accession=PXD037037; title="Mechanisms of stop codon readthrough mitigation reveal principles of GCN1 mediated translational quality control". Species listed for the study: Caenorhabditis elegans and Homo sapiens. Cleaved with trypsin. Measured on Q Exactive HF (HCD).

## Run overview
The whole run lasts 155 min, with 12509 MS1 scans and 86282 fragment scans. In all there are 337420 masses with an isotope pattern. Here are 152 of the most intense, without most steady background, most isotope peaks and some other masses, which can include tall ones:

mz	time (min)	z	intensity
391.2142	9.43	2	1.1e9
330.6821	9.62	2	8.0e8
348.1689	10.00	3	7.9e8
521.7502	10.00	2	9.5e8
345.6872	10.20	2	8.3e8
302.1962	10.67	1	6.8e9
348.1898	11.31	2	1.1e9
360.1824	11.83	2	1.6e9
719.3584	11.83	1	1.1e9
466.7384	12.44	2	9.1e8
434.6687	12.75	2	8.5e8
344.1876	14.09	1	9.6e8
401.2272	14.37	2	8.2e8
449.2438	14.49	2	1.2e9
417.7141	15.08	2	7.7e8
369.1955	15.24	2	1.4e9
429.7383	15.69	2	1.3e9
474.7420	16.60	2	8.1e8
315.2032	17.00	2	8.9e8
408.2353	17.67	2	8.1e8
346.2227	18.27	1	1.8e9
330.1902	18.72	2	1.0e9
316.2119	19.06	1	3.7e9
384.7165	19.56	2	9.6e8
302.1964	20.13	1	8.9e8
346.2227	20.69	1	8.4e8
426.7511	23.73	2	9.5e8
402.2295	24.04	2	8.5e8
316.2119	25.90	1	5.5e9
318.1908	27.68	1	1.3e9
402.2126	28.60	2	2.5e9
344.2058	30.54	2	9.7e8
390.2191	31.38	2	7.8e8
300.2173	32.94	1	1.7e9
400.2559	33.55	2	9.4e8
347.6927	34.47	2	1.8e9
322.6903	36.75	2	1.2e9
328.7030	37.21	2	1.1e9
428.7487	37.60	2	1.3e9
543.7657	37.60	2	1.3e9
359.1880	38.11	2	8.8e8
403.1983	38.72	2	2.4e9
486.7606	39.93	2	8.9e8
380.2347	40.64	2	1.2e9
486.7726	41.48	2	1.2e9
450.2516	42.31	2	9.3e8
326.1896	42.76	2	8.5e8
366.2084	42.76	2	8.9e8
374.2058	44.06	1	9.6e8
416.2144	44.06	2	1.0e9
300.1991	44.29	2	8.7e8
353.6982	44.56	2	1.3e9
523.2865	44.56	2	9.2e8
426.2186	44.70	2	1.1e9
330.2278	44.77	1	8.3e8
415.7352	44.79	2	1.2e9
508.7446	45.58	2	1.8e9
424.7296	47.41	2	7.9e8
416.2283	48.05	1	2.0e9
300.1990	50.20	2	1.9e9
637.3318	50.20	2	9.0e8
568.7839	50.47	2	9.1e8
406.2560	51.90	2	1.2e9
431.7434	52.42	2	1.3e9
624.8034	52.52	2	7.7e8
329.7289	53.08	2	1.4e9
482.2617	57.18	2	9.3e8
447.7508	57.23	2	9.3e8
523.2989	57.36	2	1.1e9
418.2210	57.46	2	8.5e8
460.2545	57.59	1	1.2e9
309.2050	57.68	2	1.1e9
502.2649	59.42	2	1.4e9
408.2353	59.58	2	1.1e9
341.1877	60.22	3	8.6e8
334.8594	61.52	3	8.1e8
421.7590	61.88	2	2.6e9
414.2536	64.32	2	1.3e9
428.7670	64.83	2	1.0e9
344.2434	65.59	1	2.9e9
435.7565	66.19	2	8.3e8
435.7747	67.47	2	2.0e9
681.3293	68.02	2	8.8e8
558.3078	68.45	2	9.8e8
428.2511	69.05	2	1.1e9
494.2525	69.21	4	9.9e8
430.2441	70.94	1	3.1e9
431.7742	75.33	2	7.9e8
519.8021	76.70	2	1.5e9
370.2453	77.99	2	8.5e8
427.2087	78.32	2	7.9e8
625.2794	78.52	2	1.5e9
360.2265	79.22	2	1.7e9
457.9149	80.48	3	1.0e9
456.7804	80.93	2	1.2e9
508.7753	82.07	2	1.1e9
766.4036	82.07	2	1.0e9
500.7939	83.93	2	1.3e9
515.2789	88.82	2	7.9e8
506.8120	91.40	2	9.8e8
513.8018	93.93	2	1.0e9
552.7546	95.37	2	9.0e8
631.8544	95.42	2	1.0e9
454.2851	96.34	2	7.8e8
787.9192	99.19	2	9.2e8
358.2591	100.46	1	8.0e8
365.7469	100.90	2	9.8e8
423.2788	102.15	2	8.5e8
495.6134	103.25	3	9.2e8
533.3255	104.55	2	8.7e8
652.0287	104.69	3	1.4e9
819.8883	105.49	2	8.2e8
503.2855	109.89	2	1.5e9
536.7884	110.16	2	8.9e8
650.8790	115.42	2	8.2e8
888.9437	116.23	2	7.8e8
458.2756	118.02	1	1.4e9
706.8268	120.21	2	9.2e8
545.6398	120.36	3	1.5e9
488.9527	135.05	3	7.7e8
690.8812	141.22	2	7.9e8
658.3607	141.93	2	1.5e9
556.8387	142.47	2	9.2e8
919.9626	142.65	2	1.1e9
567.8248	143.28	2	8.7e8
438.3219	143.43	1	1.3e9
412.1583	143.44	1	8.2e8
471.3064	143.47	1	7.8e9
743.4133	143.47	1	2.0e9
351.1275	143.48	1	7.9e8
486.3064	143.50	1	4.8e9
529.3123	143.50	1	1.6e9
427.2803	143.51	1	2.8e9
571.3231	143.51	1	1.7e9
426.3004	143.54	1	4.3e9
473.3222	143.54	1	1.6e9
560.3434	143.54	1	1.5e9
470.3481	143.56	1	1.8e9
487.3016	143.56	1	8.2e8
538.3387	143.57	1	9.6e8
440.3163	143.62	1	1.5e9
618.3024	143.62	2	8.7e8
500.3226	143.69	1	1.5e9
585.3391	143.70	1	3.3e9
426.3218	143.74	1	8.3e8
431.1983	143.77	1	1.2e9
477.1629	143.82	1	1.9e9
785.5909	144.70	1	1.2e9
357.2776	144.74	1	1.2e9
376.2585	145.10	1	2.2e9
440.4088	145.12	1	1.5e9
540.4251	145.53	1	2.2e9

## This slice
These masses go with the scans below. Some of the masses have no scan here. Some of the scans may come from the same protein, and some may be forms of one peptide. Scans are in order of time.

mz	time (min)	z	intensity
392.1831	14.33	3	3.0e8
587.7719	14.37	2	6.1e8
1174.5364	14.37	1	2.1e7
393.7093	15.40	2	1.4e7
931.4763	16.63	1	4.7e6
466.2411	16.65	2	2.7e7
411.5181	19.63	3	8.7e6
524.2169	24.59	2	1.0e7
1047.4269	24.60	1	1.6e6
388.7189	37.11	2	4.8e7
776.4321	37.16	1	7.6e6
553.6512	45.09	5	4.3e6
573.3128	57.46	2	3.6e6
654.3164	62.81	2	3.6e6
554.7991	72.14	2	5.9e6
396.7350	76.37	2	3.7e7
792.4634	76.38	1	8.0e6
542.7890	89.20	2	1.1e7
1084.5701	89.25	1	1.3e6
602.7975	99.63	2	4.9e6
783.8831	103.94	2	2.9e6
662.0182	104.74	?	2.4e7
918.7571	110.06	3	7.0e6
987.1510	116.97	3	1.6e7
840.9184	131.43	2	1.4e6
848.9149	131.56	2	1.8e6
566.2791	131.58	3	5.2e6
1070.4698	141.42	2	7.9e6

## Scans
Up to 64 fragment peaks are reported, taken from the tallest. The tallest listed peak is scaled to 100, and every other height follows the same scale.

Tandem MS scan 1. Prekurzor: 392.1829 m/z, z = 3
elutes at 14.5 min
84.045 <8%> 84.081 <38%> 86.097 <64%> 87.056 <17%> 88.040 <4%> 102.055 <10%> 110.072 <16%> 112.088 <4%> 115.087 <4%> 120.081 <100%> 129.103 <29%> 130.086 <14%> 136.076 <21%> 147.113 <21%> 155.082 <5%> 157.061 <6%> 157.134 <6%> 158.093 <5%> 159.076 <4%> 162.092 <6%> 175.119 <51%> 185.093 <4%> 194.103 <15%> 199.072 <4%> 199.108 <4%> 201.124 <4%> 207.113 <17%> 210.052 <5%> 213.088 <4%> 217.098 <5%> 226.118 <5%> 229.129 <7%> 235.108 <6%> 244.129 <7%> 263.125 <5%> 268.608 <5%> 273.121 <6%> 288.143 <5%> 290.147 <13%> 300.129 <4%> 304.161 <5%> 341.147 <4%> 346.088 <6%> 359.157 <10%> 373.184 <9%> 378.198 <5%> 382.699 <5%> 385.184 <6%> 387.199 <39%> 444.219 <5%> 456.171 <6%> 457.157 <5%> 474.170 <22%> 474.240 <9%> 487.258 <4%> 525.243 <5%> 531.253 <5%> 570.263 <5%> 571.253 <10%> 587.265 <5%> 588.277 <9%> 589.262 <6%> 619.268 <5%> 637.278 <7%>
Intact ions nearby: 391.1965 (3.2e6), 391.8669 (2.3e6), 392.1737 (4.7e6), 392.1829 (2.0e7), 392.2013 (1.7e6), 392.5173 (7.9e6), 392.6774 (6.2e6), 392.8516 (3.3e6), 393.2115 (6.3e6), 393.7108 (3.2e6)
Putative IDs:
* KDDDLNSPDR (0.99)
Explained peaks: 84.081: imm K-NH3, 86.097: imm L/I, 87.056: imm N, 88.040: imm D, 112.088: imm R-NH3, 158.093: y1-NH3, 175.119: y1, 194.103: y3(2+), 226.118: b2-H2O, 244.129: b2, 273.121: y2-NH3, 290.147: y2, 341.147: b3-H2O, 346.088: internal DDD, 359.157: b3, 387.199: y3, 456.171: b4-H2O, 457.157: b4-NH3, 570.263: y5-H2O, 571.253: y5-NH3, 587.265: b5, 588.277: y5

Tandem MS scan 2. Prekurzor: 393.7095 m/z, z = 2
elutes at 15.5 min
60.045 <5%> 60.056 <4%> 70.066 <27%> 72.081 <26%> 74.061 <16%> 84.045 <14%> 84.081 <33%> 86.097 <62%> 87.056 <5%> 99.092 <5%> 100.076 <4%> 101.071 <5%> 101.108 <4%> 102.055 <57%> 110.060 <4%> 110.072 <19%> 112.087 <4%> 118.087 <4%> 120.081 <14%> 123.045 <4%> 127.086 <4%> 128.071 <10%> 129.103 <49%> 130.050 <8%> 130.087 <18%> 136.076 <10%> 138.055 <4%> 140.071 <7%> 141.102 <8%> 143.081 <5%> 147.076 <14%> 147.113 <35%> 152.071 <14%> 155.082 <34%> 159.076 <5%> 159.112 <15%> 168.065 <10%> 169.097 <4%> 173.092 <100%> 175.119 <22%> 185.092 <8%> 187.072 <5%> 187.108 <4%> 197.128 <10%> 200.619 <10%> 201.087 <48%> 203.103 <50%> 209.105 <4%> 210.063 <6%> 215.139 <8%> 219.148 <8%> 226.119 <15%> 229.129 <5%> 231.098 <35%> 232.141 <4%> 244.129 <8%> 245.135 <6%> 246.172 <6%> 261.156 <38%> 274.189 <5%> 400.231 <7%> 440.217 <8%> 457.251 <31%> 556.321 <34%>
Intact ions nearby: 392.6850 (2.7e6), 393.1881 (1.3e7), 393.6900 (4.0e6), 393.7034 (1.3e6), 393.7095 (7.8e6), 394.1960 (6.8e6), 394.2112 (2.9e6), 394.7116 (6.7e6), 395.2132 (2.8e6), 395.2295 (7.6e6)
Putative IDs:
* TEVGPAGR (0.95)
Explained peaks: 70.066: imm P, 72.081: imm V, 74.061: a1, 84.045: imm E-H2O, 102.055: imm E, 112.087: imm R-NH3, 175.119: y1, 200.619: y4(2+), 203.103: a2, 226.119: internal GPA, 229.129: y5(2+), 231.098: b2, 232.141: y2, 400.231: y4, 457.251: y5, 556.321: y6

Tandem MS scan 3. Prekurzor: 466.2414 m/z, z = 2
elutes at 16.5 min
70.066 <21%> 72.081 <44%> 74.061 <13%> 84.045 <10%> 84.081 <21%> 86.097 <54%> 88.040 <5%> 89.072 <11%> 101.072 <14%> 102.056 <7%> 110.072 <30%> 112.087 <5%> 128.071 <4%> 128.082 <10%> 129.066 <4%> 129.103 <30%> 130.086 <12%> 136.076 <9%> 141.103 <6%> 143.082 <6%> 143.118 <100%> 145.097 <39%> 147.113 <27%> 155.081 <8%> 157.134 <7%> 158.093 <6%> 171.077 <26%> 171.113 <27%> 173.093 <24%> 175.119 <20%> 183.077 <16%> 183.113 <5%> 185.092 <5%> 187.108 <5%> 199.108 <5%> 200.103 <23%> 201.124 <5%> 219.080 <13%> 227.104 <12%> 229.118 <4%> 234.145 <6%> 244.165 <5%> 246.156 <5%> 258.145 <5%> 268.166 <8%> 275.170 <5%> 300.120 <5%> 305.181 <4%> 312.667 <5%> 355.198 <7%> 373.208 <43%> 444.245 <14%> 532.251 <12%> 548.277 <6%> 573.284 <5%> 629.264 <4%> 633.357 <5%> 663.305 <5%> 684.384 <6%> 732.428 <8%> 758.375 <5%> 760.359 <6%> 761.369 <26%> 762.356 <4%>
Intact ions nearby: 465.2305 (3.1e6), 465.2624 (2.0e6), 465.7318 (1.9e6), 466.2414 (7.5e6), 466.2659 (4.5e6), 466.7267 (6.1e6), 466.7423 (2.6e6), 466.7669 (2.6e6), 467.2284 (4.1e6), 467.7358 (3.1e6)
Putative IDs:
* AVSTEAPEK (0.99)
Explained peaks: 70.066: imm P, 72.081: imm V, 74.061: imm T, 84.045: imm E-H2O, 84.081: imm K-NH3, 102.056: imm E, 129.103: y1-H2O, 130.086: y1-NH3, 143.118: a2, 147.113: y1, 171.113: b2, 258.145: b3, 355.198: y3-H2O, 373.208: y3, 444.245: y4, 573.284: y5, 761.369: y7

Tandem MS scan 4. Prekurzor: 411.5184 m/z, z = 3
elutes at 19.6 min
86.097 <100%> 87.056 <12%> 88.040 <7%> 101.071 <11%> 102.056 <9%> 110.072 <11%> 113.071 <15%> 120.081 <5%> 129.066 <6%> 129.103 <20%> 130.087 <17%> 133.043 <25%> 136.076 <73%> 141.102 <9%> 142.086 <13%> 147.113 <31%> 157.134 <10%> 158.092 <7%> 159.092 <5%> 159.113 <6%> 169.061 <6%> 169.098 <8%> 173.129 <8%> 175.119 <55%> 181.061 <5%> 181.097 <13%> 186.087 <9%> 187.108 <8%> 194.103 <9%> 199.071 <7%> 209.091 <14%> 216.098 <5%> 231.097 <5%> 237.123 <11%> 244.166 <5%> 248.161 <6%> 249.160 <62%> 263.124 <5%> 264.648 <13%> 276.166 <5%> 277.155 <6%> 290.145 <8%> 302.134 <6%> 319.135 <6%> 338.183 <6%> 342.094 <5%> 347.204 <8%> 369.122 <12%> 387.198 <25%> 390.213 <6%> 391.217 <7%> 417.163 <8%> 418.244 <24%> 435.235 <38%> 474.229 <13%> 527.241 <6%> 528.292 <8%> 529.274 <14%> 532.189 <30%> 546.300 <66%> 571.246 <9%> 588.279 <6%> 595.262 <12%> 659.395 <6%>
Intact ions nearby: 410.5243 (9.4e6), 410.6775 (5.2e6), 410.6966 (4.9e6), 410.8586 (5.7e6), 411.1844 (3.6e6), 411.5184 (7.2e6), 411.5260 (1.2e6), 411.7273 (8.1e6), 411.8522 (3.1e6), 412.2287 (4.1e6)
Compared with scan 1, the neutral mass is about 58.01 Da heavier. The peaks in common include that scan's y1, y2, y3, y3(2+) and y5. Moved by the same mass: that scan's b2 to 302.134, b3 to 417.163.
Putative IDs:
* K[Carboxymethyl]DDDLNSPDR (0.70)
Explained peaks: 86.097: imm L/I, 87.056: imm N, 88.040: imm D, 158.092: y1-NH3, 159.113: a1, 175.119: y1, 194.103: y3(2+), 290.145: y2, 302.134: b2, 387.198: y3, 417.163: b3, 474.229: y4, 532.189: b4, 571.246: y5-NH3, 588.279: y5

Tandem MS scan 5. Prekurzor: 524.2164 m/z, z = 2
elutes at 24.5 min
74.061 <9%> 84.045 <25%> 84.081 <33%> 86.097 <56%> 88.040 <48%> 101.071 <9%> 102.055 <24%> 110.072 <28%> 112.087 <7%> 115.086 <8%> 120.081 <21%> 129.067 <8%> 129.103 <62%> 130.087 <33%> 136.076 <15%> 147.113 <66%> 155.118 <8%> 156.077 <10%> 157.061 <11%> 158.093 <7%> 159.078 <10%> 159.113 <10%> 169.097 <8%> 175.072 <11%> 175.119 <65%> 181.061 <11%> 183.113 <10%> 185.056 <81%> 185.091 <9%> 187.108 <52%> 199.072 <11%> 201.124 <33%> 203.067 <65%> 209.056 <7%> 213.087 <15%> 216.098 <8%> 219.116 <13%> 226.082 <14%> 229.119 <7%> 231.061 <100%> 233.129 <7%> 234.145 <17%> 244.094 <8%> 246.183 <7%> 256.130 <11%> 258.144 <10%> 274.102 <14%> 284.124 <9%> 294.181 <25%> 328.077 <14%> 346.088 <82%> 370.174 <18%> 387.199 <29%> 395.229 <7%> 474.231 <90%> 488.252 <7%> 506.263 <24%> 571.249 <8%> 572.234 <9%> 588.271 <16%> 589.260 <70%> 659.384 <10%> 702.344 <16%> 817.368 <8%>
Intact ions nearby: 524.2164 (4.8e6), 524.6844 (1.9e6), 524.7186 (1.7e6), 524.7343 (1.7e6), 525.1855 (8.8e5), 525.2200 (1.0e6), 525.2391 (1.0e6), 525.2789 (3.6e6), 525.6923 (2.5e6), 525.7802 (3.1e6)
Putative IDs:
* DDDLN[Deamidated]SPDR (0.99)
Explained peaks: 86.097: imm L/I, 88.040: a1, 112.087: imm R-NH3, 158.093: y1-NH3, 175.119: y1, 185.091: internal SP, 201.124: internal DL-CO, 203.067: a2, 213.087: internal PD, 229.119: internal DL, 231.061: b2, 328.077: b3-H2O, 346.088: b3, 370.174: y3-NH3, 387.199: y3, 474.231: y4, 571.249: y5-H2O, 572.234: y5-NH3, 589.260: y5, 702.344: y6, 817.368: y7

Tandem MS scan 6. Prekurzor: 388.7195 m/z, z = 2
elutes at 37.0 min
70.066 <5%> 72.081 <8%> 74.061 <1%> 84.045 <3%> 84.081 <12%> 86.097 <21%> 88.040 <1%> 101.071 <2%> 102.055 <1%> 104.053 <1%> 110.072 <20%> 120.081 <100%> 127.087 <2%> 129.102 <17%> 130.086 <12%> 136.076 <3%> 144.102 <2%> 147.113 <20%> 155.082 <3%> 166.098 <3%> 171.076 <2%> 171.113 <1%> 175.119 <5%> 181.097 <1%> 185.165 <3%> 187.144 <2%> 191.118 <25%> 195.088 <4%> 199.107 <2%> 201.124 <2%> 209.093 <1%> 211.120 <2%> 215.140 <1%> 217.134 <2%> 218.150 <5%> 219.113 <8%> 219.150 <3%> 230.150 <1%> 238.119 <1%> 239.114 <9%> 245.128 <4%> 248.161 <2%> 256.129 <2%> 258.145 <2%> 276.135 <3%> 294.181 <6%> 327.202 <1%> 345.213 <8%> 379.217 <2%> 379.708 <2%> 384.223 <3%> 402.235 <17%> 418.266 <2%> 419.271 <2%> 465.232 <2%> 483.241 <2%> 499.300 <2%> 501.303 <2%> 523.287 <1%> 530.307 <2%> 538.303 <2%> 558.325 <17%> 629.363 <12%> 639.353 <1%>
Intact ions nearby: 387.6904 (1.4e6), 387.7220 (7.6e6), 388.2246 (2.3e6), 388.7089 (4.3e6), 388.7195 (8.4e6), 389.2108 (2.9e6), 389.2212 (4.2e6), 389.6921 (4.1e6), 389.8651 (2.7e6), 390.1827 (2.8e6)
Putative IDs:
* FAGVGPTK (0.99)
Explained peaks: 70.066: imm P, 72.081: imm V, 74.061: imm T, 84.081: imm K-NH3, 120.081: imm F, 127.087: internal GP-CO, 129.102: y1-H2O, 130.086: y1-NH3, 147.113: y1, 155.082: internal GP, 171.113: internal PT-CO, 181.097: internal PT-H2O, 191.118: a2, 199.107: internal PT, 219.113: b2, 230.150: y2-H2O, 238.119: internal GPT-H2O, 248.161: y2, 256.129: internal GPT, 276.135: b3, 327.202: y3-H2O, 345.213: y3, 384.223: y4-H2O, 402.235: y4, 501.303: y5, 558.325: y6, 629.363: y7

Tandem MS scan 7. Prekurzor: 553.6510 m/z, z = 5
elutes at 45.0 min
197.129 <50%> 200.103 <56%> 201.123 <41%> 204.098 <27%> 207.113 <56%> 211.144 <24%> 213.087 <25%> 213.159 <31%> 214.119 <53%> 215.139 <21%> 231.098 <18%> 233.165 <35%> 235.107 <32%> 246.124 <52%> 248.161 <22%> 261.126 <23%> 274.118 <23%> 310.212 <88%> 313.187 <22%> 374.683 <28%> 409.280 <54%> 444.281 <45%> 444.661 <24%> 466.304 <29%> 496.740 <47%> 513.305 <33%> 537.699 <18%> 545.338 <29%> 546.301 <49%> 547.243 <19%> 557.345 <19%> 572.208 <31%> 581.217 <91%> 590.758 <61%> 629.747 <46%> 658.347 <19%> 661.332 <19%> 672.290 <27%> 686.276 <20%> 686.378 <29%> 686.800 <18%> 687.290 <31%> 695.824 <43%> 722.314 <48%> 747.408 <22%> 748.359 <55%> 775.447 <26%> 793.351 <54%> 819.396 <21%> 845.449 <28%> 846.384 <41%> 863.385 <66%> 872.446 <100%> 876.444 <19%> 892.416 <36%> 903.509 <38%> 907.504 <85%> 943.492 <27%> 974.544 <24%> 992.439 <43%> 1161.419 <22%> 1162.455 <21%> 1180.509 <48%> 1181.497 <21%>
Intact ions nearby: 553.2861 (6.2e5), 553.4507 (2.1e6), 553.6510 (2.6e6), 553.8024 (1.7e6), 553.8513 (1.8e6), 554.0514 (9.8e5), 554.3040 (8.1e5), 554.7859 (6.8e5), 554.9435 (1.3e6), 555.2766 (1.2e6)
Putative IDs:
* VISWC[Carbamidomethyl]NHHHSDPISTEDSDNREK via the M+1 peak (0.90)
Explained peaks: 213.159: b2, 374.683: y6(2+), 546.301: y4, 547.243: y9(2+), 590.758: y10(2+), 661.332: y5, 687.290: b11(2+), 695.824: y12(2+), 748.359: y6, 863.385: y7, 992.439: y8, 1180.509: y10

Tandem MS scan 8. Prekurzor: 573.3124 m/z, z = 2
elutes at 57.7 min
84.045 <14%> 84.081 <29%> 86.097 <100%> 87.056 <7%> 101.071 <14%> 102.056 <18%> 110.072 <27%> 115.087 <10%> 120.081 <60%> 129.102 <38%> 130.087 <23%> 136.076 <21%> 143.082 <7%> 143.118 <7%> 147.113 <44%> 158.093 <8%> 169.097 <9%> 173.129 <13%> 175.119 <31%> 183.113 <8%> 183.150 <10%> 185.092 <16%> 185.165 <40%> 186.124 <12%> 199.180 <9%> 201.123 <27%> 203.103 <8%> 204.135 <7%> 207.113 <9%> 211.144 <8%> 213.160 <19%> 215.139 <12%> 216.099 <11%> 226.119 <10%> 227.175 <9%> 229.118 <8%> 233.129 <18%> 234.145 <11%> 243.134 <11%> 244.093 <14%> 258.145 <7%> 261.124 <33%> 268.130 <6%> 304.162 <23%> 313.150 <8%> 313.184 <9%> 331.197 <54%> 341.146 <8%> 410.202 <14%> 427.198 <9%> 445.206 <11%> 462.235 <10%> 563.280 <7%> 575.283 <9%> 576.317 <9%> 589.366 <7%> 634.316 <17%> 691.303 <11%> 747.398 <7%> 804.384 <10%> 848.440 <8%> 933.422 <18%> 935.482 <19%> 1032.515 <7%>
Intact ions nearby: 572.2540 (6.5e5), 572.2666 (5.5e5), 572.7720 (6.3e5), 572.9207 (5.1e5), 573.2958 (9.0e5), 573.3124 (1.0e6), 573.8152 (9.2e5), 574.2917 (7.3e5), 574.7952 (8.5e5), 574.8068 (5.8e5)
Putative IDs:
* LPSTIAETASR (0.99)
Explained peaks: 84.045: imm E-H2O, 86.097: imm L/I, 102.056: imm E, 158.093: y1-NH3, 175.119: y1, 183.150: a2, 211.144: b2, 563.280: y5, 634.316: y6, 747.398: y7, 848.440: y8, 935.482: y9

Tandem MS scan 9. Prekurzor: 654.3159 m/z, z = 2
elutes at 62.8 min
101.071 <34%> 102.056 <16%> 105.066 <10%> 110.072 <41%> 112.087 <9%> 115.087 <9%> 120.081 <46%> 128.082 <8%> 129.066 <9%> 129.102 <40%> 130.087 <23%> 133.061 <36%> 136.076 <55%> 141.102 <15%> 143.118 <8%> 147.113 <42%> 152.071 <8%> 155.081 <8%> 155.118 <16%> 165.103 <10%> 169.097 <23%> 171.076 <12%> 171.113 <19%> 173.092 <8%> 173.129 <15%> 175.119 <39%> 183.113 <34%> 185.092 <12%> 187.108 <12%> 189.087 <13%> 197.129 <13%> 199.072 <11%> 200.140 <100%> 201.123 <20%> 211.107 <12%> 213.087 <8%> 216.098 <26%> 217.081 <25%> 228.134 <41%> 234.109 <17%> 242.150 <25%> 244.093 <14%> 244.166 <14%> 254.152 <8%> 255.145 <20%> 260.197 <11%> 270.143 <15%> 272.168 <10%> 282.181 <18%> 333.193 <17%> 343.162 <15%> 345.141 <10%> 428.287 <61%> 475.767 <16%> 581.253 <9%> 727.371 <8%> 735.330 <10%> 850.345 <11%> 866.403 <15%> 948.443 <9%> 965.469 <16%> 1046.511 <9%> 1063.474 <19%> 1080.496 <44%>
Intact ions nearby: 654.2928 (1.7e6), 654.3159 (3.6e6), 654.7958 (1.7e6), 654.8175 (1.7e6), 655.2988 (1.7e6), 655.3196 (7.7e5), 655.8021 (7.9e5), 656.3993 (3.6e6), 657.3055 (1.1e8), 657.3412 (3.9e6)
Putative IDs:
* NLDVERPSYTN (0.99)
Explained peaks: 102.056: imm E, 112.087: imm R-NH3, 133.061: y1, 136.076: imm Y, 200.140: a2, 211.107: b2-NH3, 216.098: y2-H2O, 217.081: y2-NH3, 228.134: b2, 234.109: y2, 343.162: b3, 581.253: y5, 727.371: b6, 866.403: y7, 948.443: y8-NH3, 965.469: y8, 1063.474: y9-NH3, 1080.496: y9

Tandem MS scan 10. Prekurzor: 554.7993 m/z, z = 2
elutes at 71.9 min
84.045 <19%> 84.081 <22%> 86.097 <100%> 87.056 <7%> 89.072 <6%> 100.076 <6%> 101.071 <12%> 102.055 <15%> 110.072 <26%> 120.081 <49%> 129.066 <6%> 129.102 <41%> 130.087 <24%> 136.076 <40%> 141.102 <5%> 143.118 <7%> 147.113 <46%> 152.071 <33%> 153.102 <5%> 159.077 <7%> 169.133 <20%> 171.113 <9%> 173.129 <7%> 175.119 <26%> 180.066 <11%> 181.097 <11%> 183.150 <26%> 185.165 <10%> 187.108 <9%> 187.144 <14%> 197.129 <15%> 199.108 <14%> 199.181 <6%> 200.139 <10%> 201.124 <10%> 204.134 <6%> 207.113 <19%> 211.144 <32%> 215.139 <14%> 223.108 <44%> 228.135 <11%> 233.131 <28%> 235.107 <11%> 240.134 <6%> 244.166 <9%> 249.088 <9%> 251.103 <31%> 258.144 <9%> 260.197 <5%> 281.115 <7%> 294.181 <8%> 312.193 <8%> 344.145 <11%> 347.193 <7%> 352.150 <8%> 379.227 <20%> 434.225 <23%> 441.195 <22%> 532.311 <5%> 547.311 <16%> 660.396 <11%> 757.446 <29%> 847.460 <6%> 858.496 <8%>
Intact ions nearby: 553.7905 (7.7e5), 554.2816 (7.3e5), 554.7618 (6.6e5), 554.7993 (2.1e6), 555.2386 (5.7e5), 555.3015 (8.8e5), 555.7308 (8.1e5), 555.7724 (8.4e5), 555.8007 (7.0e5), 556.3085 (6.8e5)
Putative IDs:
* SYTPLISAEK (0.99)
Explained peaks: 84.045: imm E-H2O, 84.081: imm K-NH3, 86.097: imm L/I, 102.055: imm E, 129.102: y1-H2O, 130.087: y1-NH3, 136.076: imm Y, 147.113: y1, 223.108: a2, 251.103: b2, 258.144: y2-H2O, 294.181: internal TPL-H2O, 312.193: internal TPL, 347.193: y3, 352.150: b3, 379.227: y7(2+), 434.225: y4, 547.311: y5, 660.396: y6, 757.446: y7, 858.496: y8

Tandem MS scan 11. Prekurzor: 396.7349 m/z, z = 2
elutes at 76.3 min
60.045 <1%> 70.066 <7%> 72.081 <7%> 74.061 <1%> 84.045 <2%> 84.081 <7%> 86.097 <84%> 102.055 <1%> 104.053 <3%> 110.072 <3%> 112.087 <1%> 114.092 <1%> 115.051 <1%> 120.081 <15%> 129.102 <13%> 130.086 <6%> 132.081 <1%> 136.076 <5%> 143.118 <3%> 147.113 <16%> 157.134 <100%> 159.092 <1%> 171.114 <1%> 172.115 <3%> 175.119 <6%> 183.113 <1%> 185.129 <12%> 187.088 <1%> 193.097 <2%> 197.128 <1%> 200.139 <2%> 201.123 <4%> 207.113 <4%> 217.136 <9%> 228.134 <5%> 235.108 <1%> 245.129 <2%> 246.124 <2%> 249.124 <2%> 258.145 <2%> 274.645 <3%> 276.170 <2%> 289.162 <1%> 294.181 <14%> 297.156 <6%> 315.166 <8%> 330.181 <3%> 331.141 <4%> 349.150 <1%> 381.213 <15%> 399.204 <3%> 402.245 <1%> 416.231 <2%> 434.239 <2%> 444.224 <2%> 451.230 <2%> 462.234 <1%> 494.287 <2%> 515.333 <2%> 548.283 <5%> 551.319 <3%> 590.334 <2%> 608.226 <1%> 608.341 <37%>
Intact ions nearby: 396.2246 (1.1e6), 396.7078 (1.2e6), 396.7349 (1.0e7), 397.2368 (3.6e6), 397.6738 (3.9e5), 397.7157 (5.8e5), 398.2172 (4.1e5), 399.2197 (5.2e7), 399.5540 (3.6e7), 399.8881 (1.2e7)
Putative IDs:
* AIGGISFK (0.99)
Explained peaks: 60.045: imm S, 84.081: imm K-NH3, 86.097: imm L/I, 115.051: internal GG, 120.081: imm F, 129.102: y1-H2O, 130.086: y1-NH3, 143.118: internal IG-CO, 147.113: y1, 157.134: a2, 171.114: internal IG, 183.113: internal IS-H2O, 185.129: b2, 201.123: internal IS, 207.113: internal SF-CO, 228.134: internal IGG, 235.108: internal SF, 258.145: internal GIS, 276.170: y2-H2O, 294.181: y2, 315.166: internal GGIS, 381.213: y3, 551.319: y5, 590.334: y6-H2O, 608.341: y6

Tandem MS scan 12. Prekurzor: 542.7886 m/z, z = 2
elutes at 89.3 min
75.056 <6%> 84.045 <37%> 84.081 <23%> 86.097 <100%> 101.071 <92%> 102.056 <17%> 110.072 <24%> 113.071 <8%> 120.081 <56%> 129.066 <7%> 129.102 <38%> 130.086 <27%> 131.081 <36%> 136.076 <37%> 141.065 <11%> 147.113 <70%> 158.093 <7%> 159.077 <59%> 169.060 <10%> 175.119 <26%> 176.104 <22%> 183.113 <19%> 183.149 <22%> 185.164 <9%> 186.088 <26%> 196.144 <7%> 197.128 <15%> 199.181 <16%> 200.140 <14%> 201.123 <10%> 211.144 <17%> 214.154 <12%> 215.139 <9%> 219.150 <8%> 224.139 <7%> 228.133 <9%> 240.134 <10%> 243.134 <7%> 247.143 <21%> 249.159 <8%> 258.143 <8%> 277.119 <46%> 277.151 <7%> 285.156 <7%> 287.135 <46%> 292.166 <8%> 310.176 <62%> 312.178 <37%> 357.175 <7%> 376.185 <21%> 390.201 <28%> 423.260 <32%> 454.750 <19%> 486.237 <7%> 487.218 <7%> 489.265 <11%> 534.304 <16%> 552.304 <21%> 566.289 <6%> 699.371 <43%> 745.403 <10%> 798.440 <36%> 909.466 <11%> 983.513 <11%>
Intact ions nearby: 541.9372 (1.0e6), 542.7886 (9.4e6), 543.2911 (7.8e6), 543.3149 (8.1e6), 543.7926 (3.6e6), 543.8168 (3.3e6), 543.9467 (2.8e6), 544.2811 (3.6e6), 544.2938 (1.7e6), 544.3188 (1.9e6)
Putative IDs:
* TGQVFELYK (0.99)
Explained peaks: 84.045: imm E-H2O, 84.081: imm K-NH3, 86.097: imm L/I, 101.071: imm Q, 102.056: imm E, 120.081: imm F, 129.102: y1-H2O, 130.086: y1-NH3, 131.081: a2, 136.076: imm Y, 141.065: b2-H2O, 147.113: y1, 158.093: internal GQ-CO, 159.077: b2, 186.088: internal GQ, 200.140: internal QV-CO, 215.139: internal EL-CO, 219.150: internal VF-CO, 228.133: internal QV, 243.134: internal EL, 247.143: internal VF, 277.119: internal FE, 285.156: internal GQV, 287.135: b3, 292.166: y2-H2O, 310.176: y2, 376.185: internal VFE, 390.201: internal FEL, 423.260: y3, 454.750: y7-H2O(2+), 552.304: y4, 699.371: y5, 798.440: y6, 909.466: y7-NH3, 983.513: y8

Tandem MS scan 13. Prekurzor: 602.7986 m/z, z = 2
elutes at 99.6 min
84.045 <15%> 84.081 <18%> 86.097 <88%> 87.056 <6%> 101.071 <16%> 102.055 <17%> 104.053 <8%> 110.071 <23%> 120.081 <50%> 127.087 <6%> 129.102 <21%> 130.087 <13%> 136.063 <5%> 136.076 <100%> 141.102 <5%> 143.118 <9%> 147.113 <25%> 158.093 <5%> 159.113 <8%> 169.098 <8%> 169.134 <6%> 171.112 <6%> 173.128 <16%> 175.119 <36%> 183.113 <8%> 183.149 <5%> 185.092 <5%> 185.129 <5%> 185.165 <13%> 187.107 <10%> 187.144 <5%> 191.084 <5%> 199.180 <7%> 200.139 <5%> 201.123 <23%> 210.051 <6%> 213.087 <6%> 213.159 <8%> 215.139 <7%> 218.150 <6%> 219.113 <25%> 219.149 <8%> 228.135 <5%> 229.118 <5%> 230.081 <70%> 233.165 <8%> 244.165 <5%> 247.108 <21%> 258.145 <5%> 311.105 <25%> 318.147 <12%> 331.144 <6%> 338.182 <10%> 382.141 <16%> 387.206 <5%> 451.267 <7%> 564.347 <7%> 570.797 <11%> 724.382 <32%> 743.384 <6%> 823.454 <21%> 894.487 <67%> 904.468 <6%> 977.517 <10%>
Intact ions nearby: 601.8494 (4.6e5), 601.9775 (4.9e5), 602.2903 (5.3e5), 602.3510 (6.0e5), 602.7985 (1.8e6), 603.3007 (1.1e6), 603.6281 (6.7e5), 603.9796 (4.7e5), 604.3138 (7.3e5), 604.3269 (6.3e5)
Putative IDs:
* YM[Oxidation]AVC[Carbamidomethyl]LLYR (0.99)
Explained peaks: 86.097: imm L/I, 104.053: imm M, 136.076: imm Y, 143.118: internal AV-CO, 158.093: y1-NH3, 171.112: internal AV, 175.119: y1, 247.108: b2-CH4SO, 311.105: b2, 318.147: b3-CH4SO, 331.144: internal AVC[Carbamidomethyl], 338.182: y2, 382.141: b3, 387.206: internal C[Carbamidomethyl]LL, 451.267: y3, 564.347: y4, 570.797: prec-CH4SO(2+), 724.382: y5, 823.454: y6, 894.487: y7

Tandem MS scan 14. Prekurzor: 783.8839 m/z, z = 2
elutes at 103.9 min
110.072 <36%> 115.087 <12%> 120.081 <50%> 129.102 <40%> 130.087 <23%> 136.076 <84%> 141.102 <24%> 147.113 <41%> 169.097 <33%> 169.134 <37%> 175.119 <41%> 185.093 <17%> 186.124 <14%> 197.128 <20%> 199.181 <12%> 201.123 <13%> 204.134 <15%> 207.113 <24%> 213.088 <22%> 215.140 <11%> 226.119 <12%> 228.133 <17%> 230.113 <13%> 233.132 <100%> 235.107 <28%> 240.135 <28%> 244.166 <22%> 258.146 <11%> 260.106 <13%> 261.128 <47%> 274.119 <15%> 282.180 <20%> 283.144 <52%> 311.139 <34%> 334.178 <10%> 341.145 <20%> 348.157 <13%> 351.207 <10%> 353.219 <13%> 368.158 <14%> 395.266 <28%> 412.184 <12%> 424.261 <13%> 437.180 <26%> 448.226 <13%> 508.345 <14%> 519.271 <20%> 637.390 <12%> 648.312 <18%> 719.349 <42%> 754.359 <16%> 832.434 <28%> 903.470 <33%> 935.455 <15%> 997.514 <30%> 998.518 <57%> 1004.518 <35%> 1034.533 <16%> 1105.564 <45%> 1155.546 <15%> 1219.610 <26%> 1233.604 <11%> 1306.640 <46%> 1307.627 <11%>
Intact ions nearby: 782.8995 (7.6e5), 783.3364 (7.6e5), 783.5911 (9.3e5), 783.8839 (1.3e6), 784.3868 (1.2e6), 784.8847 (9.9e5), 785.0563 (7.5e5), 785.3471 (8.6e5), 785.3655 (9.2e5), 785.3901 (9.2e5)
Putative IDs:
* M[Oxidation]LSNTTAIAEAWSR (0.99)
Explained peaks: 175.119: y1, 197.128: b2-CH4SO, 233.132: a2, 261.128: b2, 348.157: b3, 519.271: y4, 648.312: y5, 719.349: y6, 832.434: y7, 903.470: y8, 1004.518: y9, 1105.564: y10, 1219.610: y11, 1306.640: y12

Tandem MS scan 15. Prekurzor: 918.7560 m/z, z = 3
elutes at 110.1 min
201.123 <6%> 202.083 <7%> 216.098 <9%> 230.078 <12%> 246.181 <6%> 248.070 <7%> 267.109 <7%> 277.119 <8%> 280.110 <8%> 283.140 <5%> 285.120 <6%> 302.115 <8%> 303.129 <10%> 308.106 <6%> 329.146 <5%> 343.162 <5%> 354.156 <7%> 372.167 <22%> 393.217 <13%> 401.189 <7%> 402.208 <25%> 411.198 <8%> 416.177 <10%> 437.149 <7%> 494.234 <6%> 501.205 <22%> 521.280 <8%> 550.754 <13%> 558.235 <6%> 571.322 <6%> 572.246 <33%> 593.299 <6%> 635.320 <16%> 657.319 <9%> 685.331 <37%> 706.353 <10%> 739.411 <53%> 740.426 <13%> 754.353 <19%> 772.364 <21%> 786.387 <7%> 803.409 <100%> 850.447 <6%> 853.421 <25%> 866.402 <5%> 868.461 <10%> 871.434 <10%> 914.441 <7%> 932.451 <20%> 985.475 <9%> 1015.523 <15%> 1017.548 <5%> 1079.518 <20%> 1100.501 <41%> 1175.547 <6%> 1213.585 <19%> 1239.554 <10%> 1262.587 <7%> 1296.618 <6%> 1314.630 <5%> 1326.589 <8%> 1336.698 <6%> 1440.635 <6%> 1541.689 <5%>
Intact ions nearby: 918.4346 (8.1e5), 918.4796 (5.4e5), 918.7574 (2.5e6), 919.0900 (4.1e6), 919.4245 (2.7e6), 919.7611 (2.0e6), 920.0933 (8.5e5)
Putative IDs:
* AYHEALSVNDITNSC[Carbamidomethyl]FEPANQM[Oxidation]VK (0.99)
Explained peaks: 201.123: internal LS, 202.083: internal NS, 216.098: internal TN, 230.078: internal ND, 246.181: y2, 248.070: internal SC[Carbamidomethyl], 267.109: internal HE, 277.119: internal FE, 280.110: internal C[Carbamidomethyl]F-CO, 283.140: internal PAN, 285.120: internal TNS-H2O, 303.129: internal TNS, 308.106: internal C[Carbamidomethyl]F, 329.146: internal VND, 343.162: internal NDI, 354.156: b3-H2O, 372.167: b3, 393.217: y3, 402.208: y7(2+), 411.198: internal PANQ, 416.177: internal SVND, 437.149: internal C[Carbamidomethyl]FE, 501.205: b4, 521.280: y4, 550.754: b10(2+), 558.235: internal PANQM[Oxidation], 571.322: y5-CH4SO, 572.246: b5, 635.320: y5, 685.331: b6, 706.353: y6, 739.411: y7-CH4SO, 754.353: b7-H2O, 772.364: b7, 786.387: y7-NH3, 803.409: y7, 853.421: b8-H2O, 871.434: b8, 914.441: y8-H2O, 932.451: y8, 985.475: b9, 1015.523: y9-CH4SO, 1079.518: y9, 1100.501: b10, 1175.547: y10-CH4SO, 1213.585: b11, 1239.554: y10, 1262.587: y11-CH4SO, 1296.618: b12-H2O, 1314.630: b12, 1326.589: y11, 1440.635: y12, 1541.689: y13

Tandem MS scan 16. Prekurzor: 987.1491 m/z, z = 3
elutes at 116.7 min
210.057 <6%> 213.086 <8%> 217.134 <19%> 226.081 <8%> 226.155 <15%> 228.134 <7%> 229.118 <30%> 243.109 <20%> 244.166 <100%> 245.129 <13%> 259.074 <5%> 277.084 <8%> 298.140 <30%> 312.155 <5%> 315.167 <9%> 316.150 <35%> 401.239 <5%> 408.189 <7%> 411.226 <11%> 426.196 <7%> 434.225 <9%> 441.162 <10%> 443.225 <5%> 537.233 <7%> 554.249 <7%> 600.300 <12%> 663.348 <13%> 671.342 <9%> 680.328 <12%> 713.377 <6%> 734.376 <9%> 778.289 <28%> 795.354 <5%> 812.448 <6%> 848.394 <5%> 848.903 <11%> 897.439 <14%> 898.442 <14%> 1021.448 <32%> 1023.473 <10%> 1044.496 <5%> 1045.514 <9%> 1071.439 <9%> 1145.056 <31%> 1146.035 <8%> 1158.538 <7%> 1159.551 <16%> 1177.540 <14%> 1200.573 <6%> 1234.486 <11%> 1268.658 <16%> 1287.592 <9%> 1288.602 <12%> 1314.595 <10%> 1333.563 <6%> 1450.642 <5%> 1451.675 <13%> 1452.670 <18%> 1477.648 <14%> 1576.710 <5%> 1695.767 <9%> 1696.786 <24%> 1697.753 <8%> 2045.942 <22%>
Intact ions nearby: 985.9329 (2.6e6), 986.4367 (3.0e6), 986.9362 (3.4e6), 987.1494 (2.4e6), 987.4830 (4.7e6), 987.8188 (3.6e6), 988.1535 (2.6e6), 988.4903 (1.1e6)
Putative IDs:
* VESINQPSSTNLLVYHGVPEDGYTDPK (0.90)
Explained peaks: 213.086: internal DP, 226.155: y2-H2O, 228.134: internal IN, 229.118: b2, 243.109: internal NQ, 244.166: y2, 298.140: b3-H2O, 312.155: y5(2+), 315.167: internal SIN, 316.150: b3, 411.226: b4-H2O, 443.225: internal SINQ, 600.300: internal PSSTNL, 671.342: b6, 680.328: y6, 795.354: y7, 1021.448: y9, 1044.496: y19-NH3(2+), 1145.056: y21(2+), 1177.540: y11, 1200.573: y22-NH3(2+), 1314.595: y12, 1477.648: y13

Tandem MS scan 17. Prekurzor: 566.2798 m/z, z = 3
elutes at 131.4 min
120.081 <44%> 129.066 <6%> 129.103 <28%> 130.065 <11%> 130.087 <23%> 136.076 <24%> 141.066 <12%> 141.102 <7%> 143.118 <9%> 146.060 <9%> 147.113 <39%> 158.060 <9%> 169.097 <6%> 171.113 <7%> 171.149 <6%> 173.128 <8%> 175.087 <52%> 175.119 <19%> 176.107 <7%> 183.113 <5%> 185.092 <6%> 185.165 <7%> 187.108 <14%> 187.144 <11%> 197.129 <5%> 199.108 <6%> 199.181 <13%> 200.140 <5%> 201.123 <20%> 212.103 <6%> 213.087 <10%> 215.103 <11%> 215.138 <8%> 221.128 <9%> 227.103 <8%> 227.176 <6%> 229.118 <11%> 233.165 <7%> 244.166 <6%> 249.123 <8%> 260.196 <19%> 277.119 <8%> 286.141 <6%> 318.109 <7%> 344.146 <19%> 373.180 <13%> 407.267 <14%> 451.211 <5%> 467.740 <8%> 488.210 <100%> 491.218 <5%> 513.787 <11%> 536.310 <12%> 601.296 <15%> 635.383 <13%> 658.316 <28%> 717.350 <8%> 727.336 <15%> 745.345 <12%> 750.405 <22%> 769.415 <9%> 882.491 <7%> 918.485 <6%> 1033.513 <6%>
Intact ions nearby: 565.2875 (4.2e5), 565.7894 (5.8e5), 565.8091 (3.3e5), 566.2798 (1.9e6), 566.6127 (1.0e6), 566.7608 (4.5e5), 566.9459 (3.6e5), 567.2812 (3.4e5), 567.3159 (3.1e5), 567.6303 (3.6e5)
Putative IDs:
* RTDDIGSW[Oxidation]DVEFLK (0.90)
Explained peaks: 120.081: imm F, 129.103: y1-H2O, 130.087: y1-NH3, 143.118: internal IG-CO, 147.113: y1, 171.113: internal IG, 187.108: internal DV-CO, 201.123: internal DI-CO, 215.103: internal DV, 229.118: internal DI, 249.123: internal EF-CO, 260.196: y2, 277.119: internal EF, 286.141: internal DIG, 318.109: internal W[Oxidation]D, 344.146: internal DDI, 373.180: b3, 407.267: y3, 467.740: y7-H2O(2+), 488.210: b4, 491.218: internal DVEF, 536.310: y4, 601.296: b5, 635.383: y5, 658.316: b6, 717.350: a7, 727.336: b7-H2O, 745.345: b7, 750.405: y6

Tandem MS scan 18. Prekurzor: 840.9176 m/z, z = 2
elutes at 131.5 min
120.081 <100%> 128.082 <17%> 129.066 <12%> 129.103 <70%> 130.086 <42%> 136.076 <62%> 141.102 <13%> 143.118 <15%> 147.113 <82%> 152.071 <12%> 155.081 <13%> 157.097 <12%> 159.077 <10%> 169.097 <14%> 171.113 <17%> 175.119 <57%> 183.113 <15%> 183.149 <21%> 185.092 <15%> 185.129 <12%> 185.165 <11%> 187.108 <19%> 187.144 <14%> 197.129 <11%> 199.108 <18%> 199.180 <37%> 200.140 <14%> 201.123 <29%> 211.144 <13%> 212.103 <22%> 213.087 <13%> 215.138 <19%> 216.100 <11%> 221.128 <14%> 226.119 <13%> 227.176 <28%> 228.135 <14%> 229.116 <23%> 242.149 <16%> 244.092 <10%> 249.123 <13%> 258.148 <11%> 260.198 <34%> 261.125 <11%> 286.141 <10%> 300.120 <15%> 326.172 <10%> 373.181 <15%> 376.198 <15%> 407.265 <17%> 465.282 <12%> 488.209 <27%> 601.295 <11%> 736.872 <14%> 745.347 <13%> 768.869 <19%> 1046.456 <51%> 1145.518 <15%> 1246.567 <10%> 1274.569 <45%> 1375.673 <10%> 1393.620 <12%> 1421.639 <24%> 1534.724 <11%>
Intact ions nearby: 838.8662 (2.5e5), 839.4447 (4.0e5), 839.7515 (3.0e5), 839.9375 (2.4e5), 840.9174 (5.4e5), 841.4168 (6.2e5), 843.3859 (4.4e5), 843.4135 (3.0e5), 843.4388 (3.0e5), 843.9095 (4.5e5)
Relative to scan 17, this peptide measures about 16.00 Da lighter. The peaks in common include that scan's b3, b4, b5, b7, y1, y2 and y3.
Putative IDs:
* RTDDIGSWDVEFLK (0.99)
Explained peaks: 120.081: imm F, 129.103: y1-H2O, 130.086: y1-NH3, 147.113: y1, 258.148: internal IGS, 260.198: y2, 286.141: internal DIG, 373.181: b3, 407.265: y3, 488.209: b4, 601.295: b5, 745.347: b7, 1046.456: b9, 1145.518: b10, 1246.567: a11, 1274.569: b11, 1421.639: b12, 1534.724: b13

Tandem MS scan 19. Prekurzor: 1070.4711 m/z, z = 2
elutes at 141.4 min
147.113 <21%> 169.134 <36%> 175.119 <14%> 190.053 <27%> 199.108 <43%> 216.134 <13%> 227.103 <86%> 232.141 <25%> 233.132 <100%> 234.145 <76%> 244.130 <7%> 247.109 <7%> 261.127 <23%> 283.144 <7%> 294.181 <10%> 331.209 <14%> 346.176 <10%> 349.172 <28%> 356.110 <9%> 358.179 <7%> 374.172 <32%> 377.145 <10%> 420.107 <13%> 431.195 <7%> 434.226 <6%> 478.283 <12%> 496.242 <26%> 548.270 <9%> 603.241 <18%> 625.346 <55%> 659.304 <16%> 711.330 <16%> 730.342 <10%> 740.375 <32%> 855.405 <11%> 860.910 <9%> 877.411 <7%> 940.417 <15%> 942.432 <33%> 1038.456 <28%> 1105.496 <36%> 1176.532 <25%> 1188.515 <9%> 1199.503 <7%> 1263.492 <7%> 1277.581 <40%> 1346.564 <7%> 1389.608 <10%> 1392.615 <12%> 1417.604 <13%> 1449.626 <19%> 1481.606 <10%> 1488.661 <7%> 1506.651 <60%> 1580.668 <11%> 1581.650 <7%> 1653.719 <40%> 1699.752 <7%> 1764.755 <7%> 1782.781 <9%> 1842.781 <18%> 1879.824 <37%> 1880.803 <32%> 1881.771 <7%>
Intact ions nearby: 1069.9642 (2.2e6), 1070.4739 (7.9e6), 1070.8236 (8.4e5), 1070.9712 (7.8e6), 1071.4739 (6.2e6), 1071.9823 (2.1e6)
Putative IDs:
* YTENAGDGGMFGFMINTADK via the M+1 peak (0.60)
* C[Carbamidomethyl]APGYTGDRC[Carbamidomethyl]REEC[Carbamidomethyl]PVGR (0.05)
More than one sequence is compatible with the scan.
Explained peaks (best match): 147.113: y1, 244.130: y2-H2O, 247.109: b2-H2O, 434.226: y4, 548.270: y5

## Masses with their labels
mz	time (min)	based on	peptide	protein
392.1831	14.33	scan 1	KDDDLNSPDR	perm-2
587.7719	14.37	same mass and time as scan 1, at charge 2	KDDDLNSPDR	perm-2
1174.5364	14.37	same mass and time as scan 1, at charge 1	KDDDLNSPDR	perm-2
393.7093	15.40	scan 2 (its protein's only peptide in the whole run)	TEVGPAGR	col-14 (rests on one peptide)
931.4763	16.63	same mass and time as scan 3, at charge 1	AVSTEAPEK	perm-2
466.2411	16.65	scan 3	AVSTEAPEK	perm-2
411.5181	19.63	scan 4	K[Carboxymethyl]DDDLNSPDR (uncertain)	perm-2, if the peptide is right
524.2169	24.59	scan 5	DDDLN[Deamidated]SPDR	perm-2
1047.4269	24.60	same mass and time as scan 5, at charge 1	DDDLN[Deamidated]SPDR	perm-2
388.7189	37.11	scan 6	FAGVGPTK	C34H4.1
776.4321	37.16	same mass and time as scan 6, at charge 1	FAGVGPTK	C34H4.1
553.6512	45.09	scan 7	VISWC[Carbamidomethyl]NHHHSDPISTEDSDNREK via the M+1 peak	skr-1
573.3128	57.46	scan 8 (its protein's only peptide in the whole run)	LPSTIAETASR	B0252.3 (rests on one peptide)
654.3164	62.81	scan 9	NLDVERPSYTN	tba-2
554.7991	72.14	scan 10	SYTPLISAEK	a variant or close relative of tba-2
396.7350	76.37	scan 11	AIGGISFK	C34H4.1
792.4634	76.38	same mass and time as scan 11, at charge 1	AIGGISFK	C34H4.1
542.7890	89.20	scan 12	TGQVFELYK	C34H4.1
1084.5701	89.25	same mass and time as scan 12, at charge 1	TGQVFELYK	C34H4.1
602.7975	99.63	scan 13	YM[Oxidation]AVC[Carbamidomethyl]LLYR	tba-2 (or a close relative)
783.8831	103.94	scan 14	M[Oxidation]LSNTTAIAEAWSR	tba-2
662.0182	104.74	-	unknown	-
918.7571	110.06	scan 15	AYHEALSVNDITNSC[Carbamidomethyl]FEPANQM[Oxidation]VK	a variant or close relative of tba-2
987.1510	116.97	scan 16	VESINQPSSTNLLVYHGVPEDGYTDPK	C34H4.1
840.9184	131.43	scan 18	RTDDIGSWDVEFLK	skr-1
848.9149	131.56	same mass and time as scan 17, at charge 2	RTDDIGSW[Oxidation]DVEFLK	skr-1
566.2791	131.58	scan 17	RTDDIGSW[Oxidation]DVEFLK	skr-1
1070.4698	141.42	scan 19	YTENAGDGGMFGFMINTADK via the M+1 peak (uncertain)	C34H4.1, if the peptide is right

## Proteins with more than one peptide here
- Scans 1, 3 and 5: 3 peptides of Secreted protein (perm-2, O44145). These scans cover residues 20-28 and 182-191 of its 203 residues. Scan 4 may belong here too.
- Scans 6, 11, 12 and 16: 4 peptides of Amine oxidase (C34H4.1, O45144). These scans cover residues 20-36, 164-190 and 234-241 of its 397 residues. Scan 19 may belong here too.
- Scans 7, 17 and 18: 2 peptides of Skp1-related protein (skr-1, G5ECU1). These scans cover residues 72-108 of its 176 residues.
- Scans 9, 10, 13, 14 and 15: 5 peptides of Tubulin alpha-2 chain (tba-2, P34690) or of its close relatives.